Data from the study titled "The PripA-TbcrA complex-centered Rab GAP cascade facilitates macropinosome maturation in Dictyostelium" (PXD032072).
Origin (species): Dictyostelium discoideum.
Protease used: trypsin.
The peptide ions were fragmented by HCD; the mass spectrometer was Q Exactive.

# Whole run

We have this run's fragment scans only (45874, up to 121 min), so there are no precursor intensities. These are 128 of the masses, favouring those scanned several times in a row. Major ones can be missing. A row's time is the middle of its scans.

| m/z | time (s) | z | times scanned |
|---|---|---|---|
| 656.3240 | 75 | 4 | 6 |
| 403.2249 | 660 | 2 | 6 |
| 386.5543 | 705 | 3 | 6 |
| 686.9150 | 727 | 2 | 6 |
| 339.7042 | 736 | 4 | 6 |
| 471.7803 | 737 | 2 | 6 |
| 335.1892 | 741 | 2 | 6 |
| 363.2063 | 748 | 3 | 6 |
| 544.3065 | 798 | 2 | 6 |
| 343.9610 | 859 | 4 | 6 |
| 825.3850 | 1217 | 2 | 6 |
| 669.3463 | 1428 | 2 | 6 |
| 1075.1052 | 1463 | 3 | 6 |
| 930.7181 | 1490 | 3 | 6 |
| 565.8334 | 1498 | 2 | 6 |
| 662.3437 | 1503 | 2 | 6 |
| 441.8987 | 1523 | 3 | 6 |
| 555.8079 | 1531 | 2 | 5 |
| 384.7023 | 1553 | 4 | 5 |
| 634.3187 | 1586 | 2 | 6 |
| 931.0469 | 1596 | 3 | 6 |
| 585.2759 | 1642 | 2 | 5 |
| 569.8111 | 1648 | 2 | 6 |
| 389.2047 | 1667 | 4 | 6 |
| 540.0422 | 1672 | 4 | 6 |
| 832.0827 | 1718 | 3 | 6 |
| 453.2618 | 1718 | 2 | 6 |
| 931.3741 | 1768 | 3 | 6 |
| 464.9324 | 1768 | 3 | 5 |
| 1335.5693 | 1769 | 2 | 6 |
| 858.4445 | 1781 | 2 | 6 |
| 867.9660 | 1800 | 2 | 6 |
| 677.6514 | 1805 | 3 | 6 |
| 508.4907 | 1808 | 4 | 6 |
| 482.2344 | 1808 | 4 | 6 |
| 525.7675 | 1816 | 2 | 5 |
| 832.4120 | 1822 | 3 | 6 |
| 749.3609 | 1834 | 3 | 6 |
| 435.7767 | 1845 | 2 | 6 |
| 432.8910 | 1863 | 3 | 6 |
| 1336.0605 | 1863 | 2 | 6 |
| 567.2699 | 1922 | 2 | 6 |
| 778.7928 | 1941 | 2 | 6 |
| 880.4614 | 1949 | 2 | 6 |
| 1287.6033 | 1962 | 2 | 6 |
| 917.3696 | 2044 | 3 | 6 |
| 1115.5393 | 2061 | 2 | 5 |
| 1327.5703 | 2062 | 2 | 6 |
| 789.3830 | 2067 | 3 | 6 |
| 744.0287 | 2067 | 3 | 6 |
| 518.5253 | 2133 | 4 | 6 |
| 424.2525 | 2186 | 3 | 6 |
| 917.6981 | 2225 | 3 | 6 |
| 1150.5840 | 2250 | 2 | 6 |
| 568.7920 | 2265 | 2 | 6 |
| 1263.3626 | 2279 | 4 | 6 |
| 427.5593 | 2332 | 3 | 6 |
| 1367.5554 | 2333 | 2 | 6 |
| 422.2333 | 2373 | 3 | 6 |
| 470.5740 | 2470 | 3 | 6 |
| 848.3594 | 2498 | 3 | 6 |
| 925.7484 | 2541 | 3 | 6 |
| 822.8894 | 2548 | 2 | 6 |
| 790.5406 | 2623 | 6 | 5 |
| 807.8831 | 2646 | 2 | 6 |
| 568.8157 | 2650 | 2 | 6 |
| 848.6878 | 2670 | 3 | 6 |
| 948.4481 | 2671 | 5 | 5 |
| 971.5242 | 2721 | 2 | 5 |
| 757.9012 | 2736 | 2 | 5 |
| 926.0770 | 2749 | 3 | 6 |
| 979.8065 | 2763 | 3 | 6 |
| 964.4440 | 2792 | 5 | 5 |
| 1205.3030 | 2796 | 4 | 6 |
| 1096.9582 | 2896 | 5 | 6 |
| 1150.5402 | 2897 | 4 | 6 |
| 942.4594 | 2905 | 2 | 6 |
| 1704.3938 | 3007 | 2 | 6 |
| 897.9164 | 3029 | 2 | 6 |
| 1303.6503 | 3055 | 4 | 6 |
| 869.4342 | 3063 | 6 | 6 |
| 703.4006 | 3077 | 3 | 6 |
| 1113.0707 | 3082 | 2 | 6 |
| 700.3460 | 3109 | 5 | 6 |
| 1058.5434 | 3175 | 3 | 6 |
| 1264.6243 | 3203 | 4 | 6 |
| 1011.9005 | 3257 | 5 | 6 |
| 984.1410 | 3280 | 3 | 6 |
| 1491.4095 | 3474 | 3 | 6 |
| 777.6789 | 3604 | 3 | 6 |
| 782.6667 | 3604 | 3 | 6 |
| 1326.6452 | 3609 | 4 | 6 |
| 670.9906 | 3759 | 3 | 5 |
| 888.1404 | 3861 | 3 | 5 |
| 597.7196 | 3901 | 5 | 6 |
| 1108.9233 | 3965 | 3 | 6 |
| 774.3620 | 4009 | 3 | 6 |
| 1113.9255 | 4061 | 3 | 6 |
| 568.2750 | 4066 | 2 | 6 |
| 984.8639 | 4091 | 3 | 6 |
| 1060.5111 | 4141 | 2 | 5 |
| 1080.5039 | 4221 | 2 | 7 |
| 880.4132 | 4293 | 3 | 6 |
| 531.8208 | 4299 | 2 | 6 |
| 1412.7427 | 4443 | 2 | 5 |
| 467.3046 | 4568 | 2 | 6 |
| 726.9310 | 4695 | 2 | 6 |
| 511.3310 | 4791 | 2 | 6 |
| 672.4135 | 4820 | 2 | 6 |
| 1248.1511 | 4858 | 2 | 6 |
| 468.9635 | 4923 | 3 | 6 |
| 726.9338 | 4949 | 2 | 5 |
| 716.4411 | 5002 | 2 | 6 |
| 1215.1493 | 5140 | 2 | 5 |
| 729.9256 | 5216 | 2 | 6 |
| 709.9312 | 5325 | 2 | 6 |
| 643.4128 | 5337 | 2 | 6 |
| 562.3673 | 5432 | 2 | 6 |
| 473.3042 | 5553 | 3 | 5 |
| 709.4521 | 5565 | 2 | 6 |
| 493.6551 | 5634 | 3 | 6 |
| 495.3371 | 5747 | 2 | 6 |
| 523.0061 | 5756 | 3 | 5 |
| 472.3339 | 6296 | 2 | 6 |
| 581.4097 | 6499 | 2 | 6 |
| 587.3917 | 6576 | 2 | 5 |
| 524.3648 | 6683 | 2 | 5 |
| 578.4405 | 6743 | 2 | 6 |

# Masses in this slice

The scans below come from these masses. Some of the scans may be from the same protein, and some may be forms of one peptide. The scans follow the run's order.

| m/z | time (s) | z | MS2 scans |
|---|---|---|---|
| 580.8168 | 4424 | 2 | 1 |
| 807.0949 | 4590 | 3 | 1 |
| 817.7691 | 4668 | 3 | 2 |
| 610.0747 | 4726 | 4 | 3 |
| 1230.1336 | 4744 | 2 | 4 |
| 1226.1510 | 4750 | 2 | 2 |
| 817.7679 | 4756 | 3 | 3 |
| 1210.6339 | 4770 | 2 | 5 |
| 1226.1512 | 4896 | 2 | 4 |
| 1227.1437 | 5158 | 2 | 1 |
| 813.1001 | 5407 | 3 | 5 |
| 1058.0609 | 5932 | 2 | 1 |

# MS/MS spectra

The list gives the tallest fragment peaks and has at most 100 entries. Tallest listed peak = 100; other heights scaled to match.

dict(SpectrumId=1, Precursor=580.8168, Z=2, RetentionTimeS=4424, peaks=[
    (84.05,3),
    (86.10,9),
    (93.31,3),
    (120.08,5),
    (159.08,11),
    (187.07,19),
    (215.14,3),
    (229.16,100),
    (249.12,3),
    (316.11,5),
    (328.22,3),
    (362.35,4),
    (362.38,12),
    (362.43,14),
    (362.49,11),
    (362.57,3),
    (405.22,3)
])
Proposed peptide: GEELFTGVVPI
How sure: 0.65
Source protein: Green fluorescent protein (GFP, P42212, Aequorea victoria), if the peptide is right
Annotated peaks:
84.05: E-H2O immonium
86.10: L/I immonium
120.08: F immonium
159.08: a2
187.07: b2
229.16: y2
249.12: int FT
316.11: b3
328.22: y3
405.22: int FTGV

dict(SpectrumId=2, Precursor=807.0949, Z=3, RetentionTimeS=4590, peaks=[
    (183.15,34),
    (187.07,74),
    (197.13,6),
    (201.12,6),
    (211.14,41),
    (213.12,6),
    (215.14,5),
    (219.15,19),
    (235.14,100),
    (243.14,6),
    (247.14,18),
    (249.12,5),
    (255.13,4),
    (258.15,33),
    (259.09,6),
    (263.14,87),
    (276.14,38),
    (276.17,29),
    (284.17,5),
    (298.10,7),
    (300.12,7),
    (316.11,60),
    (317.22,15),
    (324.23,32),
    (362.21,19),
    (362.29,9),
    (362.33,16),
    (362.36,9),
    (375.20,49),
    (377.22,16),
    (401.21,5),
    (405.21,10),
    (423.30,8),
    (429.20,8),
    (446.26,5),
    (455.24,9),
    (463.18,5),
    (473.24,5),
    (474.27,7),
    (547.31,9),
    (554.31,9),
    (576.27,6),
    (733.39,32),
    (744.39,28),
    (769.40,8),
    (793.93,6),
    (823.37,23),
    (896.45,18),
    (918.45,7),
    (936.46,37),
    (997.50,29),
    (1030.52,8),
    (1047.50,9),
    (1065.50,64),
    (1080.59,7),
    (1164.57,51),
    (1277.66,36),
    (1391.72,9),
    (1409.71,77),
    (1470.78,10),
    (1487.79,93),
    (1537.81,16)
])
Proposed peptide: GEELFTGVVPILVELD(-18.01)GDVNGHK
How sure: 0.45
Next best: GEELFTGVVPILVELDGD(-18.01)VNGHK, 0.45
Source protein: Green fluorescent protein (GFP, P42212, Aequorea victoria)
Annotated peaks, assuming the first:
187.07: b2
258.15: int TGV
284.17: y2
298.10: b3-H2O
316.11: b3
324.23: int PIL
362.21: int LFT
401.21: a4
405.21: int FTGV
423.30: int VPIL
429.20: b4
455.24: y4
554.31: y5
576.27: b5
744.39: y14^2
793.93: y15^2
823.37: y8
918.45: y9-H2O
936.46: y9
1065.50: y10
1164.57: y11
1277.66: y12
1487.79: y14

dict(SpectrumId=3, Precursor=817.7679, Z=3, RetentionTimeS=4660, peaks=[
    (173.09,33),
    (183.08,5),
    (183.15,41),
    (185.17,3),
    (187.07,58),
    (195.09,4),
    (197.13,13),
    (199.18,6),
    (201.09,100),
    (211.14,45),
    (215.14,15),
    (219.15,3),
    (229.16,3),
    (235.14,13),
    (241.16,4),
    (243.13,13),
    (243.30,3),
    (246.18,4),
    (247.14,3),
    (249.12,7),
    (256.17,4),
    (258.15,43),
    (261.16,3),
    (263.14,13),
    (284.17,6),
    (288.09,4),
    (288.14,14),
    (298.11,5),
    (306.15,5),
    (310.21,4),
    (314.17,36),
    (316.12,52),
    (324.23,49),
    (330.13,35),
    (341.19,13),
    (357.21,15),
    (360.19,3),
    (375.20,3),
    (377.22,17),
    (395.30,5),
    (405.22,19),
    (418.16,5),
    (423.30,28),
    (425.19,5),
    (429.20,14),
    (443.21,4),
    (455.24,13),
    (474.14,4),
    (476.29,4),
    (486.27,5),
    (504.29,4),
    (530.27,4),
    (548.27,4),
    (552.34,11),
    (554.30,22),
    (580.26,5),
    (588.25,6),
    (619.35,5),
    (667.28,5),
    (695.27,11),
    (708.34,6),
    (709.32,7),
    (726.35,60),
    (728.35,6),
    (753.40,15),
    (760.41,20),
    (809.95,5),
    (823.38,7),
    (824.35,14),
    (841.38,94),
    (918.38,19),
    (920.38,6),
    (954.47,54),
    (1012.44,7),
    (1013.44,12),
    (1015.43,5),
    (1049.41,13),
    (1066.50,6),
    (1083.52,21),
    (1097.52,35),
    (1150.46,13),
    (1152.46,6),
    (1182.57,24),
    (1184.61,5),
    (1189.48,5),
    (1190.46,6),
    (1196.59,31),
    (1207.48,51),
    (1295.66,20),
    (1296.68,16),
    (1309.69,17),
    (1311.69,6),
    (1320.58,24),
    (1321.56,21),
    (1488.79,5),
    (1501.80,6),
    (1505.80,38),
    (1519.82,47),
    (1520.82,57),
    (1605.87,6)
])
Proposed peptide: GEELFTGVVPILVE(+14.02)LDGDVNGHK
How sure: 0.80
Source protein: Green fluorescent protein (GFP, P42212, Aequorea victoria), if the peptide is right
Annotated peaks:
187.07: b2
256.17: int GVV
258.15: int TGV
284.17: y2
288.14: int FTG-H2O
298.11: b3-H2O
306.15: int FTG
316.12: b3
324.23: int PIL
341.19: y3
357.21: int TGVV
405.22: int FTGV
423.30: int VPIL
429.20: b4
455.24: y4
554.30: y5
708.34: y7-H2O
709.32: y7-NH3
726.35: y7
760.41: y14^2
809.95: y15^2
823.38: y8-H2O
824.35: y8-NH3
841.38: y8
954.47: y9
1097.52: y10
1196.59: y11
1501.80: y14-H2O
1519.82: y14
1520.82: y14 M+1

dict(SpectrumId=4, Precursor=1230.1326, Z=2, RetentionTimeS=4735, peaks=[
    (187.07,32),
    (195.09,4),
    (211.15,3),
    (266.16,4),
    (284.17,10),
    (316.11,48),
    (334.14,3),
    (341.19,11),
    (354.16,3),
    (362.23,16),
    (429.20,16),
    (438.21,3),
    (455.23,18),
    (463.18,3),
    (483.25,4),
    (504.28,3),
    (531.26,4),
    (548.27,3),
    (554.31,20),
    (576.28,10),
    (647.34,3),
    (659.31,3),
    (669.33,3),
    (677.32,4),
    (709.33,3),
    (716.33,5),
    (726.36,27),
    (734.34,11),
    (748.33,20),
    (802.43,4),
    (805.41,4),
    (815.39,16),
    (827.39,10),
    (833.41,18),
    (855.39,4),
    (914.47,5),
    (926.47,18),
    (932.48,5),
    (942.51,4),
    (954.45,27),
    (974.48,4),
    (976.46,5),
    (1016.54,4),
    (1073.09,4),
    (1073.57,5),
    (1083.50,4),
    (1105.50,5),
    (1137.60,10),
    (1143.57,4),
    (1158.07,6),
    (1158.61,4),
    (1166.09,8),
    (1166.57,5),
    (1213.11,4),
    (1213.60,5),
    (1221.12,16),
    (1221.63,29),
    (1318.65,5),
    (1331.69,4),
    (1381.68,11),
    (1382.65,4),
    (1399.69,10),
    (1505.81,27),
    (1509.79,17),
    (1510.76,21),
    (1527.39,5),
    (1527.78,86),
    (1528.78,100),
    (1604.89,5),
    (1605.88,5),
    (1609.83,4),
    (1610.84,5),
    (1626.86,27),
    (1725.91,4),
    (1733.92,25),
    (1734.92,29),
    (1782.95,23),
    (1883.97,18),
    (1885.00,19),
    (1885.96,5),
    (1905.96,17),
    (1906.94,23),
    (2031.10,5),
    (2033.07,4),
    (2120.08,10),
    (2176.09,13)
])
Proposed peptide: GEELFTGVVPILVELDGDVNGHK + a sodium ion in place of a proton (+21.982 Da) (site open)
How sure: 0.90
Source protein: Green fluorescent protein (GFP, P42212, Aequorea victoria)
Annotated peaks:
187.07: b2
195.09: int GH
211.15: int PI
266.16: y2-H2O
284.17: y2
316.11: b3
341.19: y3
429.20: b4
438.21: y4-NH3
455.23: y4
554.31: y5
669.33: y6
677.32: b6
709.33: y7-NH3
716.33: b7-H2O
726.36: y7
734.34: b7
805.41: y15-NH3^2
815.39: b8-H2O
833.41: b8
914.47: b9-H2O
932.48: b9
942.51: y18^2
954.45: y9
1105.50: y10
1221.12: precursor-H2O^2
1221.63: precursor-NH3^2
1505.81: b14
1509.79: y14-H2O
1510.76: y14-NH3
1527.78: y14
1528.78: y14 M+1
1609.83: y15-NH3
1610.84: y15-NH3 M+1
1626.86: y15
1725.91: y16
1733.92: b16
1734.92: b16 M+1
1782.95: y17
1883.97: y18
1905.96: b18
2176.09: b21

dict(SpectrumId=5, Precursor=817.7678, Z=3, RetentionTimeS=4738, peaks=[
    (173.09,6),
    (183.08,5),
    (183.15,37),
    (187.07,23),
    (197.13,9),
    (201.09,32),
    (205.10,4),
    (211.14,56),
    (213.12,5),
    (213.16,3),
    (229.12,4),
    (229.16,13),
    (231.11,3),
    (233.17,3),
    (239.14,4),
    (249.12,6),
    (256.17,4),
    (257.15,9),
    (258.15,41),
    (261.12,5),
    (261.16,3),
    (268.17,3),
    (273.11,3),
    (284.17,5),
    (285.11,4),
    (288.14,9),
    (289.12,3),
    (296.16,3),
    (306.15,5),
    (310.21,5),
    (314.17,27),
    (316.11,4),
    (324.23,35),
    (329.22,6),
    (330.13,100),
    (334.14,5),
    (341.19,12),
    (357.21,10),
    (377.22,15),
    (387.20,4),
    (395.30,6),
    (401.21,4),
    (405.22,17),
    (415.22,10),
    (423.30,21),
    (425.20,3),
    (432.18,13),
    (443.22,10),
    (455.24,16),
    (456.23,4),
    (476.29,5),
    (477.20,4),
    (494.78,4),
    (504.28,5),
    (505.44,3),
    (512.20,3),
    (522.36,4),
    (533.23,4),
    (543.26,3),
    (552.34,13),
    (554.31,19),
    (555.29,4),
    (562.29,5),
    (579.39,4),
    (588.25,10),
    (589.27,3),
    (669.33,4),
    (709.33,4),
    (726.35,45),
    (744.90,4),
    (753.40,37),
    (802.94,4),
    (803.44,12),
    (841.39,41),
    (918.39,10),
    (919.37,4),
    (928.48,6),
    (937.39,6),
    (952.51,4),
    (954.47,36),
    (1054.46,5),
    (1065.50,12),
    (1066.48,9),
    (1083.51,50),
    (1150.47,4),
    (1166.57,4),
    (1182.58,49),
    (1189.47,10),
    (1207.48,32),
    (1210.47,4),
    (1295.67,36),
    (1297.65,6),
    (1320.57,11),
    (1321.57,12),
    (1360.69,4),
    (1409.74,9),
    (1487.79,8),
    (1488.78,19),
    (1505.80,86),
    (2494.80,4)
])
Against scan 4, the neutral mass is about 7.97 Da lighter. Recurring here: scan 4's y2, y3, y4, y5, y6, y7 and y9.
Proposed peptide: GE(+14.02)ELFTGVVPILVELDGDVNGHK
How sure: 0.65
Next best: GEE(+14.02)LFTGVVPILVELDGDVNGHK, 0.25
Source protein: Green fluorescent protein (GFP, P42212, Aequorea victoria)
Annotated peaks, assuming the first:
173.09: a2
183.08: b2-H2O
183.15: int PI-CO
197.13: int VP
201.09: b2
211.14: int PI
213.16: int LV
229.12: int VE
231.11: int FT-H2O
233.17: int LF-CO
249.12: int FT
256.17: int GVV
258.15: int TGV
261.16: int LF
273.11: int E(+14.02)E
284.17: y2
288.14: int FTG-H2O
306.15: int FTG
310.21: int VPI
324.23: int PIL
330.13: b3
341.19: y3
357.21: int TGVV
405.22: int FTGV
415.22: a4
423.30: int VPIL
443.22: b4
455.24: y4
552.34: int PILVE
554.31: y5
669.33: y6
709.33: y7-NH3
726.35: y7
744.90: y14-NH3^2
753.40: y14^2
802.94: y15^2
841.39: y8
928.48: b9-H2O
954.47: y9
1065.50: y10-H2O
1066.48: y10-NH3
1083.51: y10
1182.58: y11
1295.67: y12
1487.79: y14-H2O
1488.78: y14-NH3
1505.80: y14

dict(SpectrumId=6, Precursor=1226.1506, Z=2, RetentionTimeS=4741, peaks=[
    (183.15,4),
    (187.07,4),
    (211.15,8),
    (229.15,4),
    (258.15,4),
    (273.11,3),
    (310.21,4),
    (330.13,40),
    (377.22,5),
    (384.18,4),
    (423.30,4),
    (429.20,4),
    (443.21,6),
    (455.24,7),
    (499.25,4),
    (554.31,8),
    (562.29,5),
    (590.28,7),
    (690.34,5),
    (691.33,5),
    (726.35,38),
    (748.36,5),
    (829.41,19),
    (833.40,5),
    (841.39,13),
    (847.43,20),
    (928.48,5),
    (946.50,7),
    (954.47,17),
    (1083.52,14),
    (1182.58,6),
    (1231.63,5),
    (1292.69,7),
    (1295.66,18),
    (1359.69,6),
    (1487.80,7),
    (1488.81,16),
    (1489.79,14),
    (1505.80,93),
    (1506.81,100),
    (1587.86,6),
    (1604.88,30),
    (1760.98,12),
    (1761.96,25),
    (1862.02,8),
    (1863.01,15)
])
Against scan 4, the neutral mass is about 7.96 Da lighter. Recurring here: scan 4's b2, y4, y5, y7 and y9.
Proposed peptide: GEE(+14.02)LFTGVVPILVELDGDVNGHK
How sure: 0.80
Next best: GE(+14.02)ELFTGVVPILVELDGDVNGHK, 0.05
Source protein: Green fluorescent protein (GFP, P42212, Aequorea victoria)
Annotated peaks, assuming the first:
183.15: int PI-CO
187.07: b2
211.15: int PI
258.15: int TGV
273.11: int EE(+14.02)
310.21: int VPI
330.13: b3
423.30: int VPIL
443.21: b4
455.24: y4
554.31: y5
562.29: a5
590.28: b5
691.33: b6
726.35: y7
748.36: b7
829.41: b8-H2O
841.39: y8
847.43: b8
928.48: b9-H2O
946.50: b9
954.47: y9
1083.52: y10
1182.58: y11
1295.66: y12
1487.80: y14-H2O
1505.80: y14
1506.81: y14 M+1
1587.86: y15-NH3
1604.88: y15
1760.98: y17
1862.02: y18
1863.01: y18 M+1

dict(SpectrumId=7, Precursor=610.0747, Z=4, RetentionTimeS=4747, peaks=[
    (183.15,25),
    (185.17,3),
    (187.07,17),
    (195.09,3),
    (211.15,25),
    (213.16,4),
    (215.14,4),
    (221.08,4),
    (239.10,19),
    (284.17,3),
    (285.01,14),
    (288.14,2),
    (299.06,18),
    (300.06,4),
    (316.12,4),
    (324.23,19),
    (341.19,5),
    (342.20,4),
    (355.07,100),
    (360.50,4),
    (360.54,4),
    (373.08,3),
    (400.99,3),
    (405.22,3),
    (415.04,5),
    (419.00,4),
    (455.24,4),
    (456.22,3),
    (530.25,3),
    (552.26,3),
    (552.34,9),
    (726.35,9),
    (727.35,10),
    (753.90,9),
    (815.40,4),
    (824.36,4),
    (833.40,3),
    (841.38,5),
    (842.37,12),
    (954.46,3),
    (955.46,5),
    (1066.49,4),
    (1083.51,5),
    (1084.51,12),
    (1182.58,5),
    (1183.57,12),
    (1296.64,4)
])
Compared with scan 4, this peptide measures about 21.98 Da lighter. The peaks in common include that scan's b2, b3, b8, y2, y3, y4, y7 and y9. Shifted by that mass: that scan's y10 to 1083.51.
Proposed peptide: GEELFTGVVPILVELDGDVNGHK
How sure: 0.99
Source protein: Green fluorescent protein (GFP, P42212, Aequorea victoria)
Annotated peaks:
187.07: b2
284.17: y2
316.12: b3
341.19: y3
455.24: y4
726.35: y7
815.40: b8-H2O
824.36: y8-NH3
833.40: b8
841.38: y8
954.46: y9
1066.49: y10-NH3
1083.51: y10
1182.58: y11

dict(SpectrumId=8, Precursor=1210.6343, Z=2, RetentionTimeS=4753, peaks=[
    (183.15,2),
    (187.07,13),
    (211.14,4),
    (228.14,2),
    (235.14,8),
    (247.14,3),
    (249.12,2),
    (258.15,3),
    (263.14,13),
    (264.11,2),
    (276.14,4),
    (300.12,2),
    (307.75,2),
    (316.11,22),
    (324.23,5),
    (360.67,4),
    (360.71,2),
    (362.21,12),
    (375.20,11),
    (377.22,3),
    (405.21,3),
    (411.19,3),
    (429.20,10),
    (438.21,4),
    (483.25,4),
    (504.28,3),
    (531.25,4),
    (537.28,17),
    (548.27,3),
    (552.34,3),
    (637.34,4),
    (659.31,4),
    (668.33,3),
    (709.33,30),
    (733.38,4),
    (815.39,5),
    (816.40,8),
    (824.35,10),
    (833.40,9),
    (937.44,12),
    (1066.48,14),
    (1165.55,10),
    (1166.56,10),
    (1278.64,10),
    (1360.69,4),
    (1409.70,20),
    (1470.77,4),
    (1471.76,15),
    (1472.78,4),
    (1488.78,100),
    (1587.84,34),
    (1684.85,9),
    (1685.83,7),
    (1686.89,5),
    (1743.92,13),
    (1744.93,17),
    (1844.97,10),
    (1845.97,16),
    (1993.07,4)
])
Against scan 7, this peptide measures about 17.02 Da lighter. The peaks in common include that scan's b2, b3 and b8. Moved by the same mass: that scan's y4 to 438.21, y7 to 709.33, y9 to 937.44, y10 to 1066.48, y11 to 1165.55.
Proposed peptide: GEELFTGVVPILVELDGDVN(-17.03)GHK
How sure: 0.70
Source protein: Green fluorescent protein (GFP, P42212, Aequorea victoria), if the peptide is right
Annotated peaks:
183.15: int PI-CO
187.07: b2
211.14: int PI
249.12: int FT
258.15: int TGV
316.11: b3
324.23: int PIL
362.21: int LFT
405.21: int FTGV
411.19: b4-H2O
429.20: b4
438.21: y4
537.28: y5
552.34: int PILVE
659.31: b6-H2O
709.33: y7
815.39: b8-H2O
824.35: y8
833.40: b8
937.44: y9
1066.48: y10
1165.55: y11
1278.64: y12
1470.77: y14-H2O
1471.76: y14-NH3
1488.78: y14
1587.84: y15
1686.89: y16
1743.92: y17
1744.93: y17 M+1
1844.97: y18
1845.97: y18 M+1

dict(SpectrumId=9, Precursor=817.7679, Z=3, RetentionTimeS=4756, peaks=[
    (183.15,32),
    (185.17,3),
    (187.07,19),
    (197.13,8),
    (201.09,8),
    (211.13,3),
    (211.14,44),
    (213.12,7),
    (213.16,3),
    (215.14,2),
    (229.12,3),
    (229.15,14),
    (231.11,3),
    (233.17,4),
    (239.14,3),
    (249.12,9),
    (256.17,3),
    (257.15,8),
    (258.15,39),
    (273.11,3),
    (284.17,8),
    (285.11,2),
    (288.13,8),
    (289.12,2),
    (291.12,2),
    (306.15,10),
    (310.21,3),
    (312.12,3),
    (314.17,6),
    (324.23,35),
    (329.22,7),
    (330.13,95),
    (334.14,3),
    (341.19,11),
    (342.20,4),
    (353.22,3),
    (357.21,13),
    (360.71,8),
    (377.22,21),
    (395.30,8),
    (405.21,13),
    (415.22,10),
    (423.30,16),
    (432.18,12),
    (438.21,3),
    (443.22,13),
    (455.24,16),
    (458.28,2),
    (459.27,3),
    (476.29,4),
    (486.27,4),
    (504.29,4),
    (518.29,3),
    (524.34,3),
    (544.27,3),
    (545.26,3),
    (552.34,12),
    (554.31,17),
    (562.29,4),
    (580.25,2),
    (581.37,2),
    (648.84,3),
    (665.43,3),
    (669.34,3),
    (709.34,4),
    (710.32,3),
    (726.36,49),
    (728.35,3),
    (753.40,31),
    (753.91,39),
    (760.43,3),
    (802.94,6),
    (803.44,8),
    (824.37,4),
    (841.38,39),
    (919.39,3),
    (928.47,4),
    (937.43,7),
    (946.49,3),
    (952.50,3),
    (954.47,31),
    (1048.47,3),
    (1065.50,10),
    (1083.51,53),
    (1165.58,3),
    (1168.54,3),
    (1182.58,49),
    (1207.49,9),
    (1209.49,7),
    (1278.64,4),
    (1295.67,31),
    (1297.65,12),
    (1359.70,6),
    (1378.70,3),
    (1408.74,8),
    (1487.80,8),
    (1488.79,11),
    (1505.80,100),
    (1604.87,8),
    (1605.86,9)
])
Against scan 7, this peptide measures about 14.01 Da heavier. Recurring here: scan 7's y2, y3, y4, y7, y8, y9, y10 and y11. Shifted by that mass: scan 7's b3 to 330.13.
Proposed peptide: GEE(+14.02)LFTGVVPILVELDGDVNGHK
How sure: 0.60
Next best: GE(+14.02)ELFTGVVPILVELDGDVNGHK, 0.30
Source protein: Green fluorescent protein (GFP, P42212, Aequorea victoria)
Annotated peaks, assuming the first:
183.15: int PI-CO
185.17: int LV-CO
187.07: b2
197.13: int VP
211.14: int PI
213.16: int LV
229.12: int VE
229.15: int E(+14.02)L-CO
231.11: int FT-H2O
239.14: int E(+14.02)L-H2O
249.12: int FT
256.17: int GVV
257.15: int E(+14.02)L
258.15: int TGV
273.11: int EE(+14.02)
284.17: y2
288.13: int FTG-H2O
306.15: int FTG
310.21: int VPI
312.12: b3-H2O
324.23: int PIL
330.13: b3
341.19: y3
342.20: int LVE
353.22: int GVVP
357.21: int TGVV
405.21: int FTGV
415.22: a4
423.30: int VPIL
438.21: y4-NH3
443.22: b4
455.24: y4
552.34: int PILVE
554.31: y5
665.43: int PILVEL
669.34: y6
709.34: y7-NH3
726.36: y7
753.40: y14^2
753.91: y14^2 M+1
802.94: y15^2
803.44: y15^2 M+1
824.37: y8-NH3
841.38: y8
928.47: b9-H2O
937.43: y9-NH3
946.49: b9
954.47: y9
1065.50: y10-H2O
1083.51: y10
1182.58: y11
1278.64: y12-NH3
1295.67: y12
1408.74: y13
1487.80: y14-H2O
1488.79: y14-NH3
1505.80: y14
1604.87: y15
1605.86: y15 M+1

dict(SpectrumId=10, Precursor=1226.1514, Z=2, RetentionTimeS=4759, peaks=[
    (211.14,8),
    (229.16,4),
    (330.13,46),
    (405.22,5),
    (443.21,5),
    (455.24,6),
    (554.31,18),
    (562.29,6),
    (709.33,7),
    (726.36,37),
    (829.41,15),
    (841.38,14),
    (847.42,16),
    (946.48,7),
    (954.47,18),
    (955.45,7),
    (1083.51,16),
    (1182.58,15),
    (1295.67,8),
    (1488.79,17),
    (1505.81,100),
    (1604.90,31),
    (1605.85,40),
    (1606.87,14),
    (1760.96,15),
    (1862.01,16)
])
Proposed peptide: GE(+14.02)ELFTGVVPILVELDGDVNGHK
How sure: 0.45
Next best: GEE(+14.02)LFTGVVPILVELDGDVNGHK, 0.45
Source protein: Green fluorescent protein (GFP, P42212, Aequorea victoria)
Annotated peaks, assuming the first:
211.14: int PI
330.13: b3
443.21: b4
455.24: y4
554.31: y5
709.33: y7-NH3
726.36: y7
829.41: b8-H2O
841.38: y8
847.42: b8
946.48: b9
954.47: y9
1083.51: y10
1182.58: y11
1295.67: y12
1488.79: y14-NH3
1505.81: y14
1760.96: y17
1862.01: y18

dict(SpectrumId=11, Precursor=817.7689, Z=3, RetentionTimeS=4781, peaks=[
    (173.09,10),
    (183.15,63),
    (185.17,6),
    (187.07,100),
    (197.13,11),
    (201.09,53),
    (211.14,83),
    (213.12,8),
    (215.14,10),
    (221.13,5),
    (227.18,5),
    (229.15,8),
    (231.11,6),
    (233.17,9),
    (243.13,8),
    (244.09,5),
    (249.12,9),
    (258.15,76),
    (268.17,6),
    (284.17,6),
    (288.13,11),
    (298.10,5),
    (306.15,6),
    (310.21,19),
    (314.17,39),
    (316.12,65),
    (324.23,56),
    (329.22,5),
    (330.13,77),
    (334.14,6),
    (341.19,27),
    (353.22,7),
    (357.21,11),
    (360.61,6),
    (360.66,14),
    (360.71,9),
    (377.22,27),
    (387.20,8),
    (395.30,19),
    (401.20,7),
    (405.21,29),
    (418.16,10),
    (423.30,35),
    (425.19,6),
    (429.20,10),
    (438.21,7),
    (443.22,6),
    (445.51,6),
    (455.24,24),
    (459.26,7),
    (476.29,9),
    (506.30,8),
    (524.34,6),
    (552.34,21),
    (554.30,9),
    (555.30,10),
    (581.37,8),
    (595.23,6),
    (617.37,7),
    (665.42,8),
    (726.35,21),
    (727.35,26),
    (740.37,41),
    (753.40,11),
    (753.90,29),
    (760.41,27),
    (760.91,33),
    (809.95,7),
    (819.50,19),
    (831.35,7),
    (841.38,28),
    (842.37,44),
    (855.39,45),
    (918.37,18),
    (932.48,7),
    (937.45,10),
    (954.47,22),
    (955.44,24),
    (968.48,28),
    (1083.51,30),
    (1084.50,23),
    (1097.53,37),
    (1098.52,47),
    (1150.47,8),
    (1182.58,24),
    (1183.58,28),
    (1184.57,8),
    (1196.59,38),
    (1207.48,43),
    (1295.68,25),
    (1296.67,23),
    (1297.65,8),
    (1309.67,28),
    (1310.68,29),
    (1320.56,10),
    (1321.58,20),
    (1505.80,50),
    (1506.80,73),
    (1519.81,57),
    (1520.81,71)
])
Proposed peptide: not identified

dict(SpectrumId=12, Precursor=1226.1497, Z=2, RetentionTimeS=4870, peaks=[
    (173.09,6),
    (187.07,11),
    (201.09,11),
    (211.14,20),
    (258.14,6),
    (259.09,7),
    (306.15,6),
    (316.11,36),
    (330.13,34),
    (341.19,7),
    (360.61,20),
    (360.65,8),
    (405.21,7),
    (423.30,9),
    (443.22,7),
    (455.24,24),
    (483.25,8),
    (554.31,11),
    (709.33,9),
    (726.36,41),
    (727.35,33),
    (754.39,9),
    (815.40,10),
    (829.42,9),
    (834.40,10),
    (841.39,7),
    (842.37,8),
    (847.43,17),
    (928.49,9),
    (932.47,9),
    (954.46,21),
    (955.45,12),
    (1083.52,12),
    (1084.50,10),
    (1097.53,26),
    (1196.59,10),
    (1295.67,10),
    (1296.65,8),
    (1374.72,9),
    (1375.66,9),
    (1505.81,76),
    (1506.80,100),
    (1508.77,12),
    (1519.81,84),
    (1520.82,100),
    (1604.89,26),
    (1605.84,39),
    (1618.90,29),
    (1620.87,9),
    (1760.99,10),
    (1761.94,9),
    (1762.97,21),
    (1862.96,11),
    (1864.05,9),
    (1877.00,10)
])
Proposed peptide: GEE(+14.02)LFTGVVPILVELDGDVNGHK
How sure: 0.45
Next best: GE(+14.02)ELFTGVVPILVELDGDVNGHK, 0.45
Source protein: Green fluorescent protein (GFP, P42212, Aequorea victoria)
Annotated peaks, assuming the first:
187.07: b2
258.14: int TGV
306.15: int FTG
330.13: b3
341.19: y3
405.21: int FTGV
443.22: b4
455.24: y4
554.31: y5
709.33: y7-NH3
726.36: y7
829.42: b8-H2O
841.39: y8
847.43: b8
928.49: b9-H2O
954.46: y9
1083.52: y10
1295.67: y12
1505.81: y14
1506.80: y14 M+1
1604.89: y15
1760.99: y17

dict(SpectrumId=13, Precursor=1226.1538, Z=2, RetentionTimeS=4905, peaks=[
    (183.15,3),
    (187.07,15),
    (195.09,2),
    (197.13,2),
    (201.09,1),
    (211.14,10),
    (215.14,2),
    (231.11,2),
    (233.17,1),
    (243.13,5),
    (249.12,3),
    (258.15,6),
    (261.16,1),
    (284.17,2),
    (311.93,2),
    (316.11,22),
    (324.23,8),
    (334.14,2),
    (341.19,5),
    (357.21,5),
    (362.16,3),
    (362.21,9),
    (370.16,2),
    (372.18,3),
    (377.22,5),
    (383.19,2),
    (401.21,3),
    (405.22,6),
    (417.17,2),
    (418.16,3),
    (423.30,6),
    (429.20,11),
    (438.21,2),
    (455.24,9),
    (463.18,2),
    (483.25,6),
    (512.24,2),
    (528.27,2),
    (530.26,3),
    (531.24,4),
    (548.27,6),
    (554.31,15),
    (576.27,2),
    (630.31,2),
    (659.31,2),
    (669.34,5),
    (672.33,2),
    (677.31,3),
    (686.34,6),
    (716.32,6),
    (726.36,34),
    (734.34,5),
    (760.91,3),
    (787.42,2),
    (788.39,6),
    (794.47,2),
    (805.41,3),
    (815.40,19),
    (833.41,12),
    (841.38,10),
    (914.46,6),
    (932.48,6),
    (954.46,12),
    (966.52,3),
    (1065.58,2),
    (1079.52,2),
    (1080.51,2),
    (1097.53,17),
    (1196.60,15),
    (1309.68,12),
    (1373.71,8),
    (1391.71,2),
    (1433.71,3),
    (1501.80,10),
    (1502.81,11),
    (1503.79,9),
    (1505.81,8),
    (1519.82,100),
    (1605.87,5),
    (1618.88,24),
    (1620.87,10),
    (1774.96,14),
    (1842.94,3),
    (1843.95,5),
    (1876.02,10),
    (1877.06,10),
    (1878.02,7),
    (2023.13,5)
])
Relative to scan 7, this peptide measures about 14.02 Da heavier. The peaks in common include scan 7's b3, b8, y2, y3, y4, y7, y8 and y9. Moved by the same mass: that scan's y10 to 1097.53, y11 to 1196.60.
Proposed peptide: GEELFTGVVPILVE(+14.02)LDGDVNGHK
How sure: 0.90
Source protein: Green fluorescent protein (GFP, P42212, Aequorea victoria)
Annotated peaks:
183.15: int PI-CO
187.07: b2
195.09: int GH
197.13: int VP
211.14: int PI
215.14: int EL-CO
231.11: int FT-H2O
233.17: int LF-CO
243.13: int EL
249.12: int FT
258.15: int TGV
261.16: int LF
284.17: y2
316.11: b3
324.23: int PIL
341.19: y3
357.21: int TGVV
362.21: int LFT
401.21: a4
405.22: int FTGV
423.30: int VPIL
429.20: b4
438.21: y4-NH3
455.24: y4
548.27: a5
554.31: y5
576.27: b5
659.31: b6-H2O
669.34: y6
677.31: b6
716.32: b7-H2O
726.36: y7
734.34: b7
805.41: a8
815.40: b8-H2O
833.41: b8
841.38: y8
914.46: b9-H2O
932.48: b9
954.46: y9
1079.52: y10-H2O
1080.51: y10-NH3
1097.53: y10
1196.60: y11
1309.68: y12
1501.80: y14-H2O
1502.81: y14-NH3
1519.82: y14
1618.88: y15
1774.96: y17
1876.02: y18

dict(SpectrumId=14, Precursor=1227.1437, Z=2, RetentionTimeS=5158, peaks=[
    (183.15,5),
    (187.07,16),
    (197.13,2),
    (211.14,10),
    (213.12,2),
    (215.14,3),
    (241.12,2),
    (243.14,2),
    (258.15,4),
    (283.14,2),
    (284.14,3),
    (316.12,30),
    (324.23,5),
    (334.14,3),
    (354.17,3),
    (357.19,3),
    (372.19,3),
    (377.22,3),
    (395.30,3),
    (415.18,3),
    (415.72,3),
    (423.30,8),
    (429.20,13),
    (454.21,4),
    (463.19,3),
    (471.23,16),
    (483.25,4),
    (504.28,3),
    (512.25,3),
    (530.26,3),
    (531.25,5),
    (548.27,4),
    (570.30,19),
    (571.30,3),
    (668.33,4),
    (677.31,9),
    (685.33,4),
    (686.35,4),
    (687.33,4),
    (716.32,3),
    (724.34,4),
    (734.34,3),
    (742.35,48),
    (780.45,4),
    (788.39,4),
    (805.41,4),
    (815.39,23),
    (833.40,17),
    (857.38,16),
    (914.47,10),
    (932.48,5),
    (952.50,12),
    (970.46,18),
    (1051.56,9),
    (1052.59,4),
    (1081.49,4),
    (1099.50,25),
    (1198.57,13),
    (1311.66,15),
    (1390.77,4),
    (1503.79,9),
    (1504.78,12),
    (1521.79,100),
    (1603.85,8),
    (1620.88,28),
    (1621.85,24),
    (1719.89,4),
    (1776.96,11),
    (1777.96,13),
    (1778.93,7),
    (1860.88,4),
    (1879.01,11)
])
Relative to scan 7, this peptide measures about 16.00 Da heavier. Shared peaks include scan 7's b2, b3 and b8. Shifted by that mass: that scan's y4 to 471.23, y7 to 742.35, y8 to 857.38, y9 to 970.46, y10 to 1099.50.
Proposed peptide: GEELFTGVVPILVELDGDVNGH(+15.99)K
How sure: 0.75
Source protein: Green fluorescent protein (GFP, P42212, Aequorea victoria), if the peptide is right
Annotated peaks:
183.15: int PI-CO
187.07: b2
197.13: int VP
211.14: int PI
215.14: int EL-CO
243.14: int EL
258.15: int TGV
283.14: y2-NH3
316.12: b3
324.23: int PIL
357.19: y3
415.18: int ELDG
423.30: int VPIL
429.20: b4
454.21: y4-NH3
471.23: y4
570.30: y5
677.31: b6
685.33: y6
716.32: b7-H2O
724.34: y7-H2O
734.34: b7
742.35: y7
805.41: a8
815.39: b8-H2O
833.40: b8
857.38: y8
914.47: b9-H2O
932.48: b9
970.46: y9
1081.49: y10-H2O
1099.50: y10
1198.57: y11
1311.66: y12
1503.79: y14-H2O
1504.78: y14-NH3
1521.79: y14
1603.85: y15-NH3
1620.88: y15
1719.89: y16
1776.96: y17
1777.96: y17 M+1

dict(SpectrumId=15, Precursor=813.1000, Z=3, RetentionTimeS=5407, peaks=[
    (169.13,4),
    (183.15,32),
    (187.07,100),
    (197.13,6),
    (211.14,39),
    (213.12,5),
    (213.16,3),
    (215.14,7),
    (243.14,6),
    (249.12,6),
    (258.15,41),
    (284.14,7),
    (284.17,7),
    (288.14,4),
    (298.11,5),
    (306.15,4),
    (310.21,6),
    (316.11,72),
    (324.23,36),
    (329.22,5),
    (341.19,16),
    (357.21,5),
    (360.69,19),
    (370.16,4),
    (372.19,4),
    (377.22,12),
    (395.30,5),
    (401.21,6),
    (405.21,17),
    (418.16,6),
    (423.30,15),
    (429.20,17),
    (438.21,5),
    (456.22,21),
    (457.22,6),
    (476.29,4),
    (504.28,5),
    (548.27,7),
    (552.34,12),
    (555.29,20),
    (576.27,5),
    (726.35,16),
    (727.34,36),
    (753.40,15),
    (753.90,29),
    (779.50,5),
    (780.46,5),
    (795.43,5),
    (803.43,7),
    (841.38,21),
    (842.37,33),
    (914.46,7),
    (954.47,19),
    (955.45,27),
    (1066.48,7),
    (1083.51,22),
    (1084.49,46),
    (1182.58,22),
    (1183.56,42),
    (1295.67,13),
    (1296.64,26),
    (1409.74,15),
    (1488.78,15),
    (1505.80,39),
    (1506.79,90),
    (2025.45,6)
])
The same neutral mass as scan 7, in a different charge state, but 11 min later. The peaks in common include scan 7's b3, y2, y3, y7, y8, y9, y10 and y11.
Proposed peptide: GEELFTGVVPILVELDGDVNGHK
How sure: 0.99
Source protein: Green fluorescent protein (GFP, P42212, Aequorea victoria)
Annotated peaks:
187.07: b2
258.15: int TGV
284.17: y2
288.14: int FTG-H2O
298.11: b3-H2O
306.15: int FTG
310.21: int VPI
316.11: b3
324.23: int PIL
341.19: y3
357.21: int TGVV
405.21: int FTGV
423.30: int VPIL
429.20: b4
438.21: y4-NH3
548.27: a5
552.34: int PILVE
576.27: b5
726.35: y7
753.40: y14^2
841.38: y8
914.46: b9-H2O
954.47: y9
1066.48: y10-NH3
1083.51: y10
1182.58: y11
1295.67: y12
1488.78: y14-NH3
1505.80: y14

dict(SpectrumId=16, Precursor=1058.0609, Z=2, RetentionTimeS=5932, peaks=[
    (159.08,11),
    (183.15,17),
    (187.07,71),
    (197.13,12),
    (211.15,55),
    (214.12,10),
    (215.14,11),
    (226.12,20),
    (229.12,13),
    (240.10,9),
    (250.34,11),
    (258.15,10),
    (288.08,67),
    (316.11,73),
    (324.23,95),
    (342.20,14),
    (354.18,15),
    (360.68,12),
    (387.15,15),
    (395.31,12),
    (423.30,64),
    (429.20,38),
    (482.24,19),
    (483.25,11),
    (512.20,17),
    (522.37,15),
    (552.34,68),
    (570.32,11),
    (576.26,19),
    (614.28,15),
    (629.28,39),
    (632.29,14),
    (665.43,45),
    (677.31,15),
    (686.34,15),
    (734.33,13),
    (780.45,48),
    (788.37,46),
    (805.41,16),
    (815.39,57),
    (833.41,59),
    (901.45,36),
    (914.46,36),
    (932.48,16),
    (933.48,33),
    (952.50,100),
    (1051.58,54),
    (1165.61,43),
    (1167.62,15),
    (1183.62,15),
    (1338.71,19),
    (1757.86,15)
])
Against scan 7, this peptide measures about 322.16 Da lighter. The peaks in common include that scan's b2, b3 and b8. Shifted by that mass: that scan's y9 to 632.29 (y6 here).
Proposed peptide: GEELFTGVVPILVELDGDVN
How sure: 0.90
Source protein: Green fluorescent protein (GFP, P42212, Aequorea victoria)
Annotated peaks:
159.08: a2
187.07: b2
214.12: y2-H2O
288.08: int DGD
316.11: b3
324.23: int PIL
342.20: int LVE
387.15: y4-NH3
423.30: int VPIL
429.20: b4
552.34: int PILVE
576.26: b5
614.28: y6-H2O
632.29: y6
665.43: int PILVEL
677.31: b6
734.33: b7
805.41: a8
815.39: b8-H2O
833.41: b8
914.46: b9-H2O
932.48: b9
1165.61: y11-H2O
1183.62: y11

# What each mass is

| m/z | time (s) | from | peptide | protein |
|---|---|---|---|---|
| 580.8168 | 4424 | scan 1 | GEELFTGVVPI (uncertain) | GFP, if the peptide is right |
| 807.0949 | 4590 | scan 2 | GEELFTGVVPILVELD(-18.01)GDVNGHK (site uncertain) | GFP |
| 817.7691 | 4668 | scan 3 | GEELFTGVVPILVE(+14.02)LDGDVNGHK (uncertain) | GFP, if the peptide is right |
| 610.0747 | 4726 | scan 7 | GEELFTGVVPILVELDGDVNGHK | GFP |
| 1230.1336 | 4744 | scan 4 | GEELFTGVVPILVELDGDVNGHK and a sodium ion in place of a proton (+21.982 Da), position not fixed by the fragments | GFP |
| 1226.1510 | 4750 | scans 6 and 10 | GEE(+14.02)LFTGVVPILVELDGDVNGHK (site uncertain) | GFP |
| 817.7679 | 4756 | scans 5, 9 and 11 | GE(+14.02)ELFTGVVPILVELDGDVNGHK (site uncertain) | GFP |
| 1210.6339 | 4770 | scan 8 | GEELFTGVVPILVELDGDVN(-17.03)GHK (uncertain) | GFP, if the peptide is right |
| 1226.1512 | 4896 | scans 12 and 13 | GEELFTGVVPILVE(+14.02)LDGDVNGHK | GFP |
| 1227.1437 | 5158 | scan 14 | GEELFTGVVPILVELDGDVNGH(+15.99)K (uncertain) | GFP, if the peptide is right |
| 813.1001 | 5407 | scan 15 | GEELFTGVVPILVELDGDVNGHK | GFP |
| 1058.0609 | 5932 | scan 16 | GEELFTGVVPILVELDGDVN | GFP |

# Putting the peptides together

- Scans 2, 4, 5, 6, 7, 9, 10, 12, 13, 15 and 16: 2 peptides of Green fluorescent protein (GFP, P42212, Aequorea victoria). These scans cover residues 4-26 of its 238 residues. Scans 1, 3, 8 and 14 may belong here too.